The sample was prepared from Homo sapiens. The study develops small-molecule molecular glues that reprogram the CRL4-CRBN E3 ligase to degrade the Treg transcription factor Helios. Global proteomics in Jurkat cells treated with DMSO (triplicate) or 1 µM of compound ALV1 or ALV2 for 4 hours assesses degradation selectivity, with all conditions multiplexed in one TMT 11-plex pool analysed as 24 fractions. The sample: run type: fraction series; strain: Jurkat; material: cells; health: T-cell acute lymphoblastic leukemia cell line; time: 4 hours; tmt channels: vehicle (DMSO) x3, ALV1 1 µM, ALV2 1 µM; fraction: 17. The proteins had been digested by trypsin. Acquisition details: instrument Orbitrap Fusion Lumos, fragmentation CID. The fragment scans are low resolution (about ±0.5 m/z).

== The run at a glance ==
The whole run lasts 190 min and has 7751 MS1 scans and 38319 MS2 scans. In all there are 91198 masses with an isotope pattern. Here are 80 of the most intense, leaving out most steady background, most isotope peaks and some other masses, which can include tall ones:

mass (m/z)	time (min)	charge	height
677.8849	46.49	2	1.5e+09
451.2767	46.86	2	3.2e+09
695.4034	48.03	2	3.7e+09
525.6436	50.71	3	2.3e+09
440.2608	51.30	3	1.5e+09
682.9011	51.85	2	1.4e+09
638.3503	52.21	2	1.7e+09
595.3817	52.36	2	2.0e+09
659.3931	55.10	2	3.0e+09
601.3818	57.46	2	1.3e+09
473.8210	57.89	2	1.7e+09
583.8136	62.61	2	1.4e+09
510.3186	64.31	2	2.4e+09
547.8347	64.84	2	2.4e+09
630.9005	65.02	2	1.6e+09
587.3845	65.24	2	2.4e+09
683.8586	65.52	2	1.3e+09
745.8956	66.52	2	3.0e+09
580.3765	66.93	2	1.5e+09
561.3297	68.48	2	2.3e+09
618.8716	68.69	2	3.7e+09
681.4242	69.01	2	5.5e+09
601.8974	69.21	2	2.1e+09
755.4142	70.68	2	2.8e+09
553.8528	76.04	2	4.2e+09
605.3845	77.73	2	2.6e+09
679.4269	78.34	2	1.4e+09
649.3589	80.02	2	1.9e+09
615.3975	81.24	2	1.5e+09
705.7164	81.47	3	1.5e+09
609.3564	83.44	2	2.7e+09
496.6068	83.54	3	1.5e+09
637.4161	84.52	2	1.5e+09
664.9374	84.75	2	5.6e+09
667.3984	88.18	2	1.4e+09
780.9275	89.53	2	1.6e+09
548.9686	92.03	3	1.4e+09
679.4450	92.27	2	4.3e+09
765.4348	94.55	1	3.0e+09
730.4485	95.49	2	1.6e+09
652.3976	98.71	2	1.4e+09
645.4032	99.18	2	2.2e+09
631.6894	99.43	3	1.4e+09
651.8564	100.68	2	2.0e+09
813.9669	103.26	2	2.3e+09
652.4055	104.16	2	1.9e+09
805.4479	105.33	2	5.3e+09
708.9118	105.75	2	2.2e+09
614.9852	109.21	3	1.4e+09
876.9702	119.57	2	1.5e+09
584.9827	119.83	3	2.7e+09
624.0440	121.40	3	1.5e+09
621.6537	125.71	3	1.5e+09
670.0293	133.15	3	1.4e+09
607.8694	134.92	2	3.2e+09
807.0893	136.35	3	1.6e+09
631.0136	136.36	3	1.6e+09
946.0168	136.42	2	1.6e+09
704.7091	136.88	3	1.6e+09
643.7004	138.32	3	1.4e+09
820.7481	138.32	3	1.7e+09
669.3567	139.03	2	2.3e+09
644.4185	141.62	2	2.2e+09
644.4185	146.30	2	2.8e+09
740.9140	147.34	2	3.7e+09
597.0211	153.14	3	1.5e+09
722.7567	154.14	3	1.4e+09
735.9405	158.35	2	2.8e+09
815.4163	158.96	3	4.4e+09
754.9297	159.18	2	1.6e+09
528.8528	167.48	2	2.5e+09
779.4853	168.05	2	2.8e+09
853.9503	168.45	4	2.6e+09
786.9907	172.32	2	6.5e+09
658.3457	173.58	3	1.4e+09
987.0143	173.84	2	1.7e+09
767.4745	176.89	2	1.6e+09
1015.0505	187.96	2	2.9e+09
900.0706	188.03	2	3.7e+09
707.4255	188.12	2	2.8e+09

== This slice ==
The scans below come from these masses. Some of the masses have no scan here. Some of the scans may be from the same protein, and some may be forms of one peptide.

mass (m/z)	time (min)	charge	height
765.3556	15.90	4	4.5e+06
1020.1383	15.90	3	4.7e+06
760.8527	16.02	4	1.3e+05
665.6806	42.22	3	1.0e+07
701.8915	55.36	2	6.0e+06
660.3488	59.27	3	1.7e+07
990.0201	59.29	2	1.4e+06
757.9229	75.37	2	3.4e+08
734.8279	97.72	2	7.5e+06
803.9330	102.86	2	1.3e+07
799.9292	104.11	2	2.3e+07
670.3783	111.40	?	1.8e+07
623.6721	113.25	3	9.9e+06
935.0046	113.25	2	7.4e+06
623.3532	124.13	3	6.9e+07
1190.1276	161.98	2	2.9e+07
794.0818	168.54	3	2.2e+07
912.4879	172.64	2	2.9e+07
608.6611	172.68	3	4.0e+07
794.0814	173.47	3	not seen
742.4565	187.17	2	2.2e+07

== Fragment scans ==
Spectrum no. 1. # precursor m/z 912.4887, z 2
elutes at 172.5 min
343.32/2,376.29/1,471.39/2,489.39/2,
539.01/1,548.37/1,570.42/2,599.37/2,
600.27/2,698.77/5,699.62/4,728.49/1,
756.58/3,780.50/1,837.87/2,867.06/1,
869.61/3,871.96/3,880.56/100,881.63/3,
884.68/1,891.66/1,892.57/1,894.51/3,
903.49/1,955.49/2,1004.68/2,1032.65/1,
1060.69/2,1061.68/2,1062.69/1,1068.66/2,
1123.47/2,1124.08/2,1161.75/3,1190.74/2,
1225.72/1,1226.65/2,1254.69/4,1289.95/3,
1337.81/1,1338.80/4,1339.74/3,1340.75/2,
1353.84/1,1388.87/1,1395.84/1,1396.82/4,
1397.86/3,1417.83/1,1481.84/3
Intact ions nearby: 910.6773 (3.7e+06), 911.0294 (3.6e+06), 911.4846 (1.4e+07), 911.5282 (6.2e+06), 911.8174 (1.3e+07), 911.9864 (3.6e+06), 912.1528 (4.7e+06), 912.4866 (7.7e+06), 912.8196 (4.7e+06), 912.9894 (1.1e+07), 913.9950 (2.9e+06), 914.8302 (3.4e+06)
Matched peaks: y9 1254.69; y11 1481.84; b2 471.39; b4 756.58; b5 869.61; b6 1032.65; b7 1161.75; b8 1289.95; b9 1388.87; a6 1004.68
First choice: [TMT6plex]-IQVWLYEQVNM[Oxidation]R (90%)
Source protein: Small nuclear ribonucleoprotein E (SNRPE, P62304)

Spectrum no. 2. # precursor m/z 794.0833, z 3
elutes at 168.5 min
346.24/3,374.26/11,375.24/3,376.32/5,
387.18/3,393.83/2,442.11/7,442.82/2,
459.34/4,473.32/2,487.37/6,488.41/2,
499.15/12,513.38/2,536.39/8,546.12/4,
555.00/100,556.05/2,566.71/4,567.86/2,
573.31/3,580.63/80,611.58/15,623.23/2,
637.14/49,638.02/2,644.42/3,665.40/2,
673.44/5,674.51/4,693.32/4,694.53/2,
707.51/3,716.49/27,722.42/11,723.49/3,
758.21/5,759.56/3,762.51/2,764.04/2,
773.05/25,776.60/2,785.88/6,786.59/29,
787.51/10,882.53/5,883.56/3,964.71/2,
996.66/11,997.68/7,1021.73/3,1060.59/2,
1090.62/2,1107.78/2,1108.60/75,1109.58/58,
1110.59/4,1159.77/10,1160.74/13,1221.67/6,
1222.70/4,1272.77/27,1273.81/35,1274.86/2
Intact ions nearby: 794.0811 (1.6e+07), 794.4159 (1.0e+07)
Matched peaks: y1 376.32; y2 536.39; y3 665.40; y4 722.42; y5 882.53; y7 1108.60; y7++ 555.00; y8 1221.67; y8++ 611.58; b3 473.32; b5 673.44; b6 786.59; b8 996.66; b8++ 499.15; b9 1159.77; b9++ 580.63; b10 1272.77; b10++ 637.14; y4 13C 723.49; b6 13C 787.51; b8 13C 997.68; y7 13C 1109.58; y8 13C 1222.70
First choice: [TMT6plex]-AGDTVIPLYIPQ[Deamidated]C[Carbamidomethyl]GEC[Carbamidomethyl]K[TMT6plex] (98%)
Source protein: Alcohol dehydrogenase class-3 (ADH5, P11766)

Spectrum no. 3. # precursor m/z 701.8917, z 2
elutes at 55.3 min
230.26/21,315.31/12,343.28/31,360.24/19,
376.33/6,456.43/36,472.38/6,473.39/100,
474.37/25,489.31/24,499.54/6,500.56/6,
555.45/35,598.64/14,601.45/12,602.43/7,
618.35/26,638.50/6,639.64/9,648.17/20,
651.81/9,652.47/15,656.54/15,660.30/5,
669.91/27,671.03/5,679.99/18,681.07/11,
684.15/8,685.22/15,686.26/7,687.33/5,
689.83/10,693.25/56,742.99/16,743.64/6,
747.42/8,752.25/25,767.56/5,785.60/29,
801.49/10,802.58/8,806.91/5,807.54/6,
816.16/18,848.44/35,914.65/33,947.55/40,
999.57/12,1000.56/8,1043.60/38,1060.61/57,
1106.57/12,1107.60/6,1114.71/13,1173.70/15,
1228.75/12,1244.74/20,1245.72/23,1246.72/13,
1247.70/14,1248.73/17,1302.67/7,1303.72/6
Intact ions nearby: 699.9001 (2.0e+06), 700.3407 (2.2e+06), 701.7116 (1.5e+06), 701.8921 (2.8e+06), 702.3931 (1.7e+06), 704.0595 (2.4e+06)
Matched peaks: y3 360.24; y4 489.31; y5 618.35; y6 747.42; y7 848.44; y8 947.55; y9 1060.61; b1 343.28; b2 456.43; b3 555.45; b4 656.54; b5 785.60; b6 914.65; b7 1043.60; b8 1114.71; b9 1228.75; y4-NH3 472.38; b4-H2O 638.50; b5-H2O 767.56; a1 315.31; parent-H2O++ 693.25
First choice: [TMT6plex]-LLVTEEEANR (99%)
Source protein: Tetratricopeptide repeat protein 31 (TTC31, Q49AM3)

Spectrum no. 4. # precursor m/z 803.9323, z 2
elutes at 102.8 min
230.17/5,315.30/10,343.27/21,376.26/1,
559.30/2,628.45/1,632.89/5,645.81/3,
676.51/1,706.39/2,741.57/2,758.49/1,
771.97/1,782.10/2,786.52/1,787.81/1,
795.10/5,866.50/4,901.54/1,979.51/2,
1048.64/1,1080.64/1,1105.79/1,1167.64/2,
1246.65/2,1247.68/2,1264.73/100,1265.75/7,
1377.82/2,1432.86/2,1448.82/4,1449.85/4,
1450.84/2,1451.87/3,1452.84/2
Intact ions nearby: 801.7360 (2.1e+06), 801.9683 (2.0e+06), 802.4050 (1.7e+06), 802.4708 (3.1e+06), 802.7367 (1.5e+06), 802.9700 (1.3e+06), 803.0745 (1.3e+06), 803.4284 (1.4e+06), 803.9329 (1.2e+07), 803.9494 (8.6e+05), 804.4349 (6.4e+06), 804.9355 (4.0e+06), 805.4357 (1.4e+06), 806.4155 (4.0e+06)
Matched peaks: y7 706.39; y8 866.50; y9 979.51; y12 1264.73; y12++ 632.89; b1 343.27; b4 628.45; b5 741.57; b6 901.54; b7 1048.64; b12 1432.86; y12-H2O 1246.65; a1 315.30; parent-H2O++ 795.10; y12 13C 1265.75
First choice: [TMT6plex]-IPSTIC[Carbamidomethyl]FGQGAAR (99%)
Source protein: Zinc finger protein 511 (ZNF511, Q8NB15)

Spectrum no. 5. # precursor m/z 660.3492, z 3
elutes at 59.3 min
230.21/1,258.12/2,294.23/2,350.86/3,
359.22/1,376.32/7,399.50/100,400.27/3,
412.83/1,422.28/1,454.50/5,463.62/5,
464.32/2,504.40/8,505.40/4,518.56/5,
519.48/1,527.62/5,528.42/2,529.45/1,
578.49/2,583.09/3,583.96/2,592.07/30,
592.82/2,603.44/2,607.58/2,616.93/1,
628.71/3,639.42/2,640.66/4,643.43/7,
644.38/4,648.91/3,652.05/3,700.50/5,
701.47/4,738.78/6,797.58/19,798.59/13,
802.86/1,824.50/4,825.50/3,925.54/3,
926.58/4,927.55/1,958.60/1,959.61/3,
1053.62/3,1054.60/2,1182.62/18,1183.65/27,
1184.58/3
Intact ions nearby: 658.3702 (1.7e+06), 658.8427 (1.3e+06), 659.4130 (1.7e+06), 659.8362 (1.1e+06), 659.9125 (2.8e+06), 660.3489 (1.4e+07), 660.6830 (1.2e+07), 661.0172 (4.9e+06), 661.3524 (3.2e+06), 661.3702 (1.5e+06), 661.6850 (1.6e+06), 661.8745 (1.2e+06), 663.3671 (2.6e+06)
Matched peaks: y1 376.32; y2 504.40; y3 603.44; y4 700.50; y4++ 350.86; y5 797.58; y5++ 399.50; y6 926.58; b5 824.50; b6 925.54; b7 1053.62; b8 1182.62; b8++ 592.07; b4-H2O 643.43; y2 13C 505.40; b5 13C 825.50; y6 13C 927.55
First choice: [TMT6plex]-GEMNYTQEPPVQK[TMT6plex] (99%)
Source protein: Oxysterol-binding protein-related protein 3 (OSBPL3, Q9H4L5)

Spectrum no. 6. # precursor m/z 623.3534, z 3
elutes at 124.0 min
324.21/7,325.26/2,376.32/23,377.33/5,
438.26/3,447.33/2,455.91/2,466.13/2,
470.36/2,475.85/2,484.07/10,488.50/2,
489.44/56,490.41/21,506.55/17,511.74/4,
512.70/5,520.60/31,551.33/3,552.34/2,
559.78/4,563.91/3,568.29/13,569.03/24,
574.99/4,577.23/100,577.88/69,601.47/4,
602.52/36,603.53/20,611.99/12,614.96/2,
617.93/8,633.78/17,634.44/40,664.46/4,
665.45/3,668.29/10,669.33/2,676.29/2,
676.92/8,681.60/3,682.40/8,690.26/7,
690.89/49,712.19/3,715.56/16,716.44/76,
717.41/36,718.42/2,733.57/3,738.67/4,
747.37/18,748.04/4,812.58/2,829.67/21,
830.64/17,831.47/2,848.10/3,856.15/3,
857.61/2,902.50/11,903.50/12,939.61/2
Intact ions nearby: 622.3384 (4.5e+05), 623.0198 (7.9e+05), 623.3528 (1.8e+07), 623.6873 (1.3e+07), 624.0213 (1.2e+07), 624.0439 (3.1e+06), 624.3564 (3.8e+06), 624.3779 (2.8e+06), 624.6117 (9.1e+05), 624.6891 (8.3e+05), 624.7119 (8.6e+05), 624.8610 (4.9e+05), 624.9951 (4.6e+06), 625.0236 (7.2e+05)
Matched peaks: y1 376.32; y2 489.44; y3 602.52; y4 715.56; y5 829.67; y6++ 484.07; y8++ 634.44; b4 601.47; b5 716.44; b6 902.50; b7++ 520.60; b9++ 633.78; b11++ 747.37; y5-NH3 812.58; y7++ or b8++ 577.23; y1 13C 377.33; y2 13C 490.41; b5 13C 717.41
First choice: [TMT6plex]-DNAADWHNLILK[TMT6plex] (99%)
Source protein: Cyclin-dependent kinase 2-interacting protein (CINP, Q9BW66)

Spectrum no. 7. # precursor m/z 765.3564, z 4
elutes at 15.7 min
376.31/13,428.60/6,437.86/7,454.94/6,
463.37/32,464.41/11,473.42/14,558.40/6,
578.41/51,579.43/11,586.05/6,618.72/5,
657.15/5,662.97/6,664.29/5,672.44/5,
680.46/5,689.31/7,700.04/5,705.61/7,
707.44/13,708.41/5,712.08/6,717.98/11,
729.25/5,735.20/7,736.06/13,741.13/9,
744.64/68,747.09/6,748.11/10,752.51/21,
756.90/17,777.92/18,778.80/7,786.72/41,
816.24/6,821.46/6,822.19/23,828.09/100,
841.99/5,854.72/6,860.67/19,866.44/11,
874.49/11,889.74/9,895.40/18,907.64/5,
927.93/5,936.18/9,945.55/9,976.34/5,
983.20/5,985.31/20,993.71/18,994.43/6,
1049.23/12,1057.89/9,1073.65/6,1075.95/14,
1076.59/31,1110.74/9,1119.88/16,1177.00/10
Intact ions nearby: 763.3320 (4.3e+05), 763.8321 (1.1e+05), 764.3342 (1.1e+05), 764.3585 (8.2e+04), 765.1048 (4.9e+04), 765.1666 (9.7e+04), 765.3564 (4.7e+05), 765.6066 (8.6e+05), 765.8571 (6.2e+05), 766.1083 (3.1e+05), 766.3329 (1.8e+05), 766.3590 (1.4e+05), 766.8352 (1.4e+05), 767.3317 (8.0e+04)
Matched peaks: y1 376.31; y2 463.37; y3 578.41; y4 707.44; y5 821.46; y6++ 454.94; y12++ 786.72; y14++ 907.64; y15++ 936.18; y16++ 993.71; y17++ 1057.89; b3 558.40; b5 672.44; b7 874.49; b8 945.55; b8++ 473.42; b9 1073.65; b12++ 680.46; b13++ 744.64; b17++ 983.20; b19++ 1075.95; b20++ 1119.88; b21++ 1177.00; b20-H2O++ 1110.74; y2 13C 464.41; y3 13C 579.43; y4 13C 708.41
First choice: [TMT6plex]-TLNGGSDAQDGNQPQHN[Deamidated]GESNEDSK[TMT6plex] (85%); else [TMT6plex]-TLNGGSDAQDGNQPQ[Deamidated]HNGESNEDSK[TMT6plex] (5%)
Source protein: PC4 and SFRS1-interacting protein (PSIP1, O75475)

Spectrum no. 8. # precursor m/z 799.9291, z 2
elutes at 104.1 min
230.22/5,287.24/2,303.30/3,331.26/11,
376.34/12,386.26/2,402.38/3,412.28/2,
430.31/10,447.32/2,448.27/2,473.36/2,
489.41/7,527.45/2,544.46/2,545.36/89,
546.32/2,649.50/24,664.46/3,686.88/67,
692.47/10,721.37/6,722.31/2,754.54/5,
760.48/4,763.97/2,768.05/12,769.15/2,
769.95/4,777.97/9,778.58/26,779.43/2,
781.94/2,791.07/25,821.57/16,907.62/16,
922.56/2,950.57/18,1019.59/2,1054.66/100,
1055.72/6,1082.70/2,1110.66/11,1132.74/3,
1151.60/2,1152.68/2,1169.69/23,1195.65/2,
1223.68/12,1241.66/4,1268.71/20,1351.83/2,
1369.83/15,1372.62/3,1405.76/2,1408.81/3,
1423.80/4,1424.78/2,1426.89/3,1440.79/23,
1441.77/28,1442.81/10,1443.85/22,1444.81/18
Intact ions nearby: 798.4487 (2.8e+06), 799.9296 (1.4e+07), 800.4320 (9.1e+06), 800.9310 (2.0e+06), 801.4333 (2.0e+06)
Matched peaks: y1 376.34; y2 489.41; y3 649.50; y4 778.58; y5 907.62; y6 1054.66; y7 1169.69; y8 1268.71; b1 331.26; b2 430.31; b3 545.36; b4 692.47; b5 821.57; b6 950.57; b7 1110.66; b8 1223.68; y4-H2O 760.48; y7-H2O 1151.60; b3-H2O 527.45; a1 303.30; a2 402.38; a4 664.46; parent-H2O++ 791.07; b3 13C 546.32; y4 13C 779.43; y6 13C 1055.72
First choice: [TMT6plex]-TVDFEEC[Carbamidomethyl]LK[TMT6plex] (99%)
Source protein: Arf-GAP with coiled-coil, ANK repeat and PH domain-containing protein 2 (ACAP2, Q15057)

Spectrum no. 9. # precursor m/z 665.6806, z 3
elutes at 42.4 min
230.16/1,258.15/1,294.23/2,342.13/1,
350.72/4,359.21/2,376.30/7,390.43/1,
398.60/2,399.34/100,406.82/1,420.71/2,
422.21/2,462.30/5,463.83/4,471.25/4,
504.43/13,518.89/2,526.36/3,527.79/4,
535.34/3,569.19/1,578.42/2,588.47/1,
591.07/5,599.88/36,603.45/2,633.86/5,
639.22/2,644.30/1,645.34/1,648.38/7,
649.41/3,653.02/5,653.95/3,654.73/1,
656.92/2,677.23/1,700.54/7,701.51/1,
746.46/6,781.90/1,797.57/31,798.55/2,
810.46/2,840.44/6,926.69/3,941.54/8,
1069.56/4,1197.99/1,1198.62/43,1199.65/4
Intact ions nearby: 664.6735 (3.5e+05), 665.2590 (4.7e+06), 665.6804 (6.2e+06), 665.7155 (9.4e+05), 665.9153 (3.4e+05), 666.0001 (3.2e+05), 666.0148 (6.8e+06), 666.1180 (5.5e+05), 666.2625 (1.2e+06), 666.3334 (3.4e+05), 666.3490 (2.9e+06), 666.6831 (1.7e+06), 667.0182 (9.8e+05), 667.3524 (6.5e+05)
Against scan 5, the neutral mass is about 15.99 Da heavier. Shared peaks include scan 5's y1, y2, y3, y4, y4++, y5, y5++ and y6. Shifted by that mass, divided by the ion's charge: scan 5's b5 to 840.44, b6 to 941.54, b7 to 1069.56, b8 to 1198.62, b8++ to 599.88.
Matched peaks: y1 376.30; y2 504.43; y3 603.45; y4 700.54; y4++ 350.72; y5 797.57; y5++ 399.34; y6 926.69; y6++ 463.83; y7++ 527.79; b5 840.44; b6 941.54; b6++ 471.25; b7 1069.56; b8 1198.62; b8++ 599.88; b9++ 648.38; b11++ 746.46; b6-H2O++ 462.30; b7-H2O++ 526.36; b8-H2O++ 591.07; y4 13C 701.51; y5 13C 798.55; b8 13C 1199.65
First choice: [TMT6plex]-GEM[Oxidation]NYTQEPPVQK[TMT6plex] (99%)
Source protein: Oxysterol-binding protein-related protein 3 (OSBPL3, Q9H4L5)

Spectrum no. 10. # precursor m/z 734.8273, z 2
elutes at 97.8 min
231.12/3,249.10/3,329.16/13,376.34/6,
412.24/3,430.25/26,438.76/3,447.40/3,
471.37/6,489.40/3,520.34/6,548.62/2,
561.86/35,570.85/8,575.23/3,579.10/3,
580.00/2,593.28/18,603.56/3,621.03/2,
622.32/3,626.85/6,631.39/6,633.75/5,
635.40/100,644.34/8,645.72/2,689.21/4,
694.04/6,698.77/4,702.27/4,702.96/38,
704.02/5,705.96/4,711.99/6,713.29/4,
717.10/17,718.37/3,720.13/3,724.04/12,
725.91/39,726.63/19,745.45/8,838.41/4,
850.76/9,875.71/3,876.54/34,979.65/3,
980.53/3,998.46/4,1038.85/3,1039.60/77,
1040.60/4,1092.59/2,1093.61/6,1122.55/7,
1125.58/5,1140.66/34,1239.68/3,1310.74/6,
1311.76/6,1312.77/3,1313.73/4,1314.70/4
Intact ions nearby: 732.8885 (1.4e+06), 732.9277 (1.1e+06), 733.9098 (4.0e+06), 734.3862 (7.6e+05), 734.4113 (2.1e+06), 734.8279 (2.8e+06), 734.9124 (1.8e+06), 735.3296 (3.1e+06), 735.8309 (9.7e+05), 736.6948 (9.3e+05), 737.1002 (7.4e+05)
Matched peaks: y2 329.16; y3 430.25; y4 593.28; y6 838.41; y7 998.46; b2 471.37; b3 631.39; b4 745.45; b5 876.54; b6 1039.60; b7 1140.66; y3-H2O 412.24; y4-H2O 575.23; b7-H2O 1122.55; parent-H2O++ 725.91; parent-NH3++ 726.63; b6 13C 1040.60
First choice: [TMT6plex]-QIC[Carbamidomethyl]NMYTM[Oxidation]Y (99%)
Source protein: Nucleus accumbens-associated protein 1 (NACC1, Q96RE7)

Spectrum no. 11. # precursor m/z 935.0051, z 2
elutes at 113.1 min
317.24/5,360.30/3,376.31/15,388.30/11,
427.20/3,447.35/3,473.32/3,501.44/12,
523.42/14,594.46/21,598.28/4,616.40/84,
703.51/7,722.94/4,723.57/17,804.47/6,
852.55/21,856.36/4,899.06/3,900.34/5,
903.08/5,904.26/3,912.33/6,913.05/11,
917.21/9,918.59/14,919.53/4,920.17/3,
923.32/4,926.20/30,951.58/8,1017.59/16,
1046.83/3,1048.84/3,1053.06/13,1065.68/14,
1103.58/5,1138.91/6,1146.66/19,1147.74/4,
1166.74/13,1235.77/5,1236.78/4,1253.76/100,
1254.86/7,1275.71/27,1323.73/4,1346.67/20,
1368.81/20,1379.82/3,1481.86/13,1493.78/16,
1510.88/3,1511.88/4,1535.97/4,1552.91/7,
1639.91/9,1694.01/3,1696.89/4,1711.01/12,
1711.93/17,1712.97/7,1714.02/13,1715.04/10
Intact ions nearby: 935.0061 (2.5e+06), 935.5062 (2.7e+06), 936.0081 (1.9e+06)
Matched peaks: y1 376.31; y2 523.42; y3 594.46; y4 723.57; y5 852.55; y6 951.58; y7 1065.68; y8 1166.74; y9 1253.76; y10 1368.81; y11 1481.86; y12 1552.91; b1 317.24; b2 388.30; b3 501.44; b4 616.40; b5 703.51; b6 804.47; b7 918.59; b8 1017.59; b9 1146.66; b10 1275.71; b11 1346.67; b12 1493.78; y9-H2O 1235.77; y12-NH3 1535.97; b4-H2O 598.28; a2 360.30; a3 473.32; parent-H2O++ 926.20; b7 13C 919.53; b9 13C 1147.74; y9 13C 1254.86
First choice: [TMT6plex]-SALDSTNVEEAFK[TMT6plex] (99%)
Source protein: Ras-related protein Rab-11B (RAB11B, Q15907)

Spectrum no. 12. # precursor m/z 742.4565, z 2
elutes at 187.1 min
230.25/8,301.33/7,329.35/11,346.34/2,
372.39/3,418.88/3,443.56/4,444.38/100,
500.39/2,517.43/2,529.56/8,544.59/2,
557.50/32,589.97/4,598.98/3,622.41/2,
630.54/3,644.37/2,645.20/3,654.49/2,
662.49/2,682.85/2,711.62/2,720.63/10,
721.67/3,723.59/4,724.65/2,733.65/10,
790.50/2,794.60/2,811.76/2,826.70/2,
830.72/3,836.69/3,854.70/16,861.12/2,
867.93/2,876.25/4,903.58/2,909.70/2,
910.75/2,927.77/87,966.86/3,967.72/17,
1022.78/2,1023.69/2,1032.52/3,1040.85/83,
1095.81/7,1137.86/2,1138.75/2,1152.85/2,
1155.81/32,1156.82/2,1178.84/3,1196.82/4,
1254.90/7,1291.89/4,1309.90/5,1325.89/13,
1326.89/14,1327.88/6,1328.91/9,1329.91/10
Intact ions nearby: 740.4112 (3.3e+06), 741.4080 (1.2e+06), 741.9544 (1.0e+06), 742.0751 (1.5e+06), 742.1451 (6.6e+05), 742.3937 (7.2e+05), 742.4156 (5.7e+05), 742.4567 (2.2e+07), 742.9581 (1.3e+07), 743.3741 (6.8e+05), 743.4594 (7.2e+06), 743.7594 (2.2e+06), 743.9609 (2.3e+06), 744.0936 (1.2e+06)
Matched peaks: y4 517.43; y5 630.54; y7 830.72; y8 927.77; y9 1040.85; y10 1155.81; b1 329.35; b2 444.38; b3 557.50; b4 654.49; b6 854.70; b7 967.72; b8 1095.81; b9 1196.82; b10 1309.90; y8-H2O 909.70; y9-H2O 1022.78; b5-H2O 723.59; b6-H2O 836.69; b9-H2O 1178.84; b10-H2O 1291.89; a1 301.33; a3 529.56; parent-H2O++ 733.65; b5-H2O 13C 724.65; y10 13C 1156.82
First choice: [TMT6plex]-VDIPSLIQTIR (99%)
Source protein: Protein O-linked-mannose beta-1,4-N-acetylglucosaminyltransferase 2 (POMGNT2, Q8NAT1)

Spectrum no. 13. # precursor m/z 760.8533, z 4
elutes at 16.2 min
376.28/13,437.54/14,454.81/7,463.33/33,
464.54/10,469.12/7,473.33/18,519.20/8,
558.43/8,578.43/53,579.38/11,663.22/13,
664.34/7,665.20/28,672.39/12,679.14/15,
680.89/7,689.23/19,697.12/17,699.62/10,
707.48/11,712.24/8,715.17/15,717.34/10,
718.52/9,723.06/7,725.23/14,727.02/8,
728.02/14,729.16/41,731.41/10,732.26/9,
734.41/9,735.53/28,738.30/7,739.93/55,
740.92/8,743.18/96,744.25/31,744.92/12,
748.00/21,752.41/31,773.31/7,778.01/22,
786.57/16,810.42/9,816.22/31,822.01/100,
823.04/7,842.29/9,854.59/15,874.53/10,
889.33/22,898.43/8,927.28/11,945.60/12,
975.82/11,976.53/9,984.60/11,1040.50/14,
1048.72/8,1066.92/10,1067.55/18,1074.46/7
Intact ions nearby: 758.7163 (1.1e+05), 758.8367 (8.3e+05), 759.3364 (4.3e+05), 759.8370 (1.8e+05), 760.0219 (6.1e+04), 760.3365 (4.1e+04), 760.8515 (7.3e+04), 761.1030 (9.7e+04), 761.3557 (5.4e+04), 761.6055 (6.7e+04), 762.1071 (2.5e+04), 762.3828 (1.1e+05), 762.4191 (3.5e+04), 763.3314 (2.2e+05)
Matched peaks: y1 376.28; y2 463.33; y3 578.43; y4 707.48; y6++ 454.81; y11++ 729.16; y16++ 984.60; y17++ 1048.72; y17+++ 699.62; y18+++ 723.06; b3 558.43; b5 672.39; b7 874.53; b8 945.60; b19++ 1066.92; b13-H2O++ 735.53; y15++ or b8-H2O 927.28; y3 13C 579.38
First choice: [TMT6plex]-TLNGGSDAQDGNQPQHN[Ammonia-loss]GESNEDSK[TMT6plex] (45%); else [TMT6plex]-TLNGGSDAQDGN[Ammonia-loss]QPQHNGESNEDSK[TMT6plex] (10%); else [TMT6plex]-TLNGGSDAQDGNQPQ[Ammonia-loss]HNGESNEDSK[TMT6plex] (5%); else [TMT6plex]-TLNGGSDAQDGNQPQHNGESN[Ammonia-loss]EDSK[TMT6plex] (5%)
Source protein: PC4 and SFRS1-interacting protein (PSIP1, O75475), if the peptide is right

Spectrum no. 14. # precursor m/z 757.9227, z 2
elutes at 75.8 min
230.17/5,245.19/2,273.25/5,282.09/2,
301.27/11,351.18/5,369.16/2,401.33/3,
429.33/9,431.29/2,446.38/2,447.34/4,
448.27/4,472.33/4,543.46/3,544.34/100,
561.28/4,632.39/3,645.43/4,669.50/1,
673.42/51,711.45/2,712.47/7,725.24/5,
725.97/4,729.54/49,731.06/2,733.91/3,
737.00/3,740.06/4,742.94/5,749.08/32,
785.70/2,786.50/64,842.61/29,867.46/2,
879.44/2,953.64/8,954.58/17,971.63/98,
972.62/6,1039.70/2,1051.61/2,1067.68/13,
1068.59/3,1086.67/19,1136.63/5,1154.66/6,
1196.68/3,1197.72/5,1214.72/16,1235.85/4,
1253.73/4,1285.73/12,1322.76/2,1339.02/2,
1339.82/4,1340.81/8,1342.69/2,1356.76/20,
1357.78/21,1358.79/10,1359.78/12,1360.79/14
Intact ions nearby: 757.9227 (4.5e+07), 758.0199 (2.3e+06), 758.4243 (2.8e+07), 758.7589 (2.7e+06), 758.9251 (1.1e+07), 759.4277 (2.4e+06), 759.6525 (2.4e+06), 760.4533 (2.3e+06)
Matched peaks: y4 448.27; y5 561.28; y6 632.39; y7 729.54; y8 842.61; y9 971.63; y10 1086.67; y11 1214.72; b1 301.27; b2 429.33; b3 544.34; b4 673.42; b5 786.50; b7 954.58; b8 1067.68; b9 1154.66; b10 1253.73; b11 1340.81; y2-NH3 245.19; y4-NH3 431.29; y5-H2O 543.46; y7-H2O 711.45; y7-NH3 712.47; y9-H2O 953.64; y11-H2O 1196.68; y11-NH3 1197.72; b9-H2O 1136.63; b10-H2O 1235.85; b11-H2O 1322.76; a1 273.25; a2 401.33; a4 645.43; parent-H2O++ 749.08; y9 13C 972.62
First choice: [TMT6plex]-AQDEIPALSVSR (99%)
Source protein: 26S proteasome regulatory subunit 6B (PSMC4, P43686)

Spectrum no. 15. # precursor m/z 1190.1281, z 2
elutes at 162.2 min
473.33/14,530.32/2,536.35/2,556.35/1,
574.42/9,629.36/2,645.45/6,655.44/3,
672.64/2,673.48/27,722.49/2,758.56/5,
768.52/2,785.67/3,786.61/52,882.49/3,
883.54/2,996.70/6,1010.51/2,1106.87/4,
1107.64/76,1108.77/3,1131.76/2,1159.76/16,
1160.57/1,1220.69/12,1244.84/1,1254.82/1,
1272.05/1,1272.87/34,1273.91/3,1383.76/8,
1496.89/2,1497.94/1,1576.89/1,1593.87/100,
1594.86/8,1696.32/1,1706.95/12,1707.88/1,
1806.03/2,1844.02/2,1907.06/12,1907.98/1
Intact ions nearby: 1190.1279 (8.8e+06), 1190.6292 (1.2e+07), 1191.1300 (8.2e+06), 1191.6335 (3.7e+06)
Relative to scan 2, this peptide measures about 0.99 Da lighter. The peaks in common include scan 2's b5, b6, b8, b9, b10, y2, y4 and y5.
Matched peaks: y2 536.35; y4 722.49; y5 882.49; y6 1010.51; y7 1107.64; y8 1220.69; y9 1383.76; y11 1593.87; y12 1706.95; y13 1806.03; y14 1907.06; b3 473.33; b4 574.42; b5 673.48; b6 786.61; b8 996.70; b9 1159.76; b10 1272.87; b12 1497.94; b15 1844.02; y11-NH3 1576.89; b4-H2O 556.35; b5-H2O 655.44; b6-H2O 768.52; b10-H2O 1254.82; a5 645.45; a6 758.56; y7 13C 1108.77; b9 13C 1160.57; b10 13C 1273.91; y11 13C 1594.86; y12 13C 1707.88; y14 13C 1907.98
First choice: [TMT6plex]-AGDTVIPLYIPQC[Carbamidomethyl]GEC[Carbamidomethyl]K[TMT6plex] (99%)
Source protein: Alcohol dehydrogenase class-3 (ADH5, P11766)

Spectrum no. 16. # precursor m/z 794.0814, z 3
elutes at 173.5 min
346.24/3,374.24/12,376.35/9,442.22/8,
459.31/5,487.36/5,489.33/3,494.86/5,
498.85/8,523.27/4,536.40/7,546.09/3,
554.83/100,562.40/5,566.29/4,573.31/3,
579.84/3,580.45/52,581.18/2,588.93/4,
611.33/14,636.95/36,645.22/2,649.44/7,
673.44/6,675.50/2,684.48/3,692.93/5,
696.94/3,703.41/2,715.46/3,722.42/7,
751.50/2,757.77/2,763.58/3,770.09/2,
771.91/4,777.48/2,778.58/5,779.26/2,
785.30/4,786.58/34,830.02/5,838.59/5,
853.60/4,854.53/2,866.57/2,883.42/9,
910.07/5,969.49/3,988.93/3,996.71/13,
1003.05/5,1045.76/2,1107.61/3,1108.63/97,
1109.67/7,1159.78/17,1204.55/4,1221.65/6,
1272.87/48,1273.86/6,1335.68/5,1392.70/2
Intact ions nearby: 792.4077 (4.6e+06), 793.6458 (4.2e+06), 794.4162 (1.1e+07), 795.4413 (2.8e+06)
The same precursor as scan 2, but 5 min later. Recurring here: that scan's b10++, y1, y2, y4, y7, y7++, y8 and y8++.
Matched peaks: y1 376.35; y2 536.40; y4 722.42; y7 1108.63; y7++ 554.83; y8 1221.65; y8++ 611.33; y9++ 692.93; b5 673.44; b6 786.58; b7 883.42; b8 996.71; b8++ 498.85; b9 1159.78; b9++ 580.45; b10 1272.87; b10++ 636.95; b13++ 830.02; y7 13C 1109.67; b10 13C 1273.86
First choice: [TMT6plex]-AGDTVIPLYIPQ[Deamidated]C[Carbamidomethyl]GEC[Carbamidomethyl]K[TMT6plex] (95%)
Source protein: Alcohol dehydrogenase class-3 (ADH5, P11766)

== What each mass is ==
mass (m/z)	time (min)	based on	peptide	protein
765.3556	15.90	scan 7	[TMT6plex]-TLNGGSDAQDGNQPQHN[Deamidated]GESNEDSK[TMT6plex] (site uncertain)	PSIP1
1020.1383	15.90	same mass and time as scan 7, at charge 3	[TMT6plex]-TLNGGSDAQDGNQPQHN[Deamidated]GESNEDSK[TMT6plex] (site uncertain)	PSIP1
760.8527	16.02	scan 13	[TMT6plex]-TLNGGSDAQDGNQPQHN[Ammonia-loss]GESNEDSK[TMT6plex] (only a guess)	PSIP1, if the peptide is right
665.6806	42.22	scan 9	[TMT6plex]-GEM[Oxidation]NYTQEPPVQK[TMT6plex]	OSBPL3
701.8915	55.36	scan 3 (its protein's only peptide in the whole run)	[TMT6plex]-LLVTEEEANR	TTC31 (rests on one peptide)
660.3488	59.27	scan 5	[TMT6plex]-GEMNYTQEPPVQK[TMT6plex]	OSBPL3
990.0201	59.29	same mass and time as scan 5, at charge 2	[TMT6plex]-GEMNYTQEPPVQK[TMT6plex]	OSBPL3
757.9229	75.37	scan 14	[TMT6plex]-AQDEIPALSVSR	PSMC4
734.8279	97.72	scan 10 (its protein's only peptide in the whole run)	[TMT6plex]-QIC[Carbamidomethyl]NMYTM[Oxidation]Y	NACC1 (rests on one peptide)
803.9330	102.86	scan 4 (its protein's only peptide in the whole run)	[TMT6plex]-IPSTIC[Carbamidomethyl]FGQGAAR	ZNF511 (rests on one peptide)
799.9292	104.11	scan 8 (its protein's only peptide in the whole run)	[TMT6plex]-TVDFEEC[Carbamidomethyl]LK[TMT6plex]	ACAP2 (rests on one peptide)
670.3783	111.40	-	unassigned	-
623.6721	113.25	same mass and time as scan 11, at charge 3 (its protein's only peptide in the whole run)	[TMT6plex]-SALDSTNVEEAFK[TMT6plex]	RAB11B (rests on one peptide)
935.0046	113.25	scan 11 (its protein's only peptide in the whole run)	[TMT6plex]-SALDSTNVEEAFK[TMT6plex]	RAB11B (rests on one peptide)
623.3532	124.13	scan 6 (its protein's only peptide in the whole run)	[TMT6plex]-DNAADWHNLILK[TMT6plex]	CINP (rests on one peptide)
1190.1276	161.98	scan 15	[TMT6plex]-AGDTVIPLYIPQC[Carbamidomethyl]GEC[Carbamidomethyl]K[TMT6plex]	ADH5
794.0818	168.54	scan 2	[TMT6plex]-AGDTVIPLYIPQ[Deamidated]C[Carbamidomethyl]GEC[Carbamidomethyl]K[TMT6plex]	ADH5
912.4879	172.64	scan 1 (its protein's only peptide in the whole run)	[TMT6plex]-IQVWLYEQVNM[Oxidation]R	SNRPE (rests on one peptide)
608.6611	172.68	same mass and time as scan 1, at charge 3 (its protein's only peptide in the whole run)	[TMT6plex]-IQVWLYEQVNM[Oxidation]R	SNRPE (rests on one peptide)
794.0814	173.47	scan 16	[TMT6plex]-AGDTVIPLYIPQ[Deamidated]C[Carbamidomethyl]GEC[Carbamidomethyl]K[TMT6plex]	ADH5
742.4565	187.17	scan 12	[TMT6plex]-VDIPSLIQTIR	POMGNT2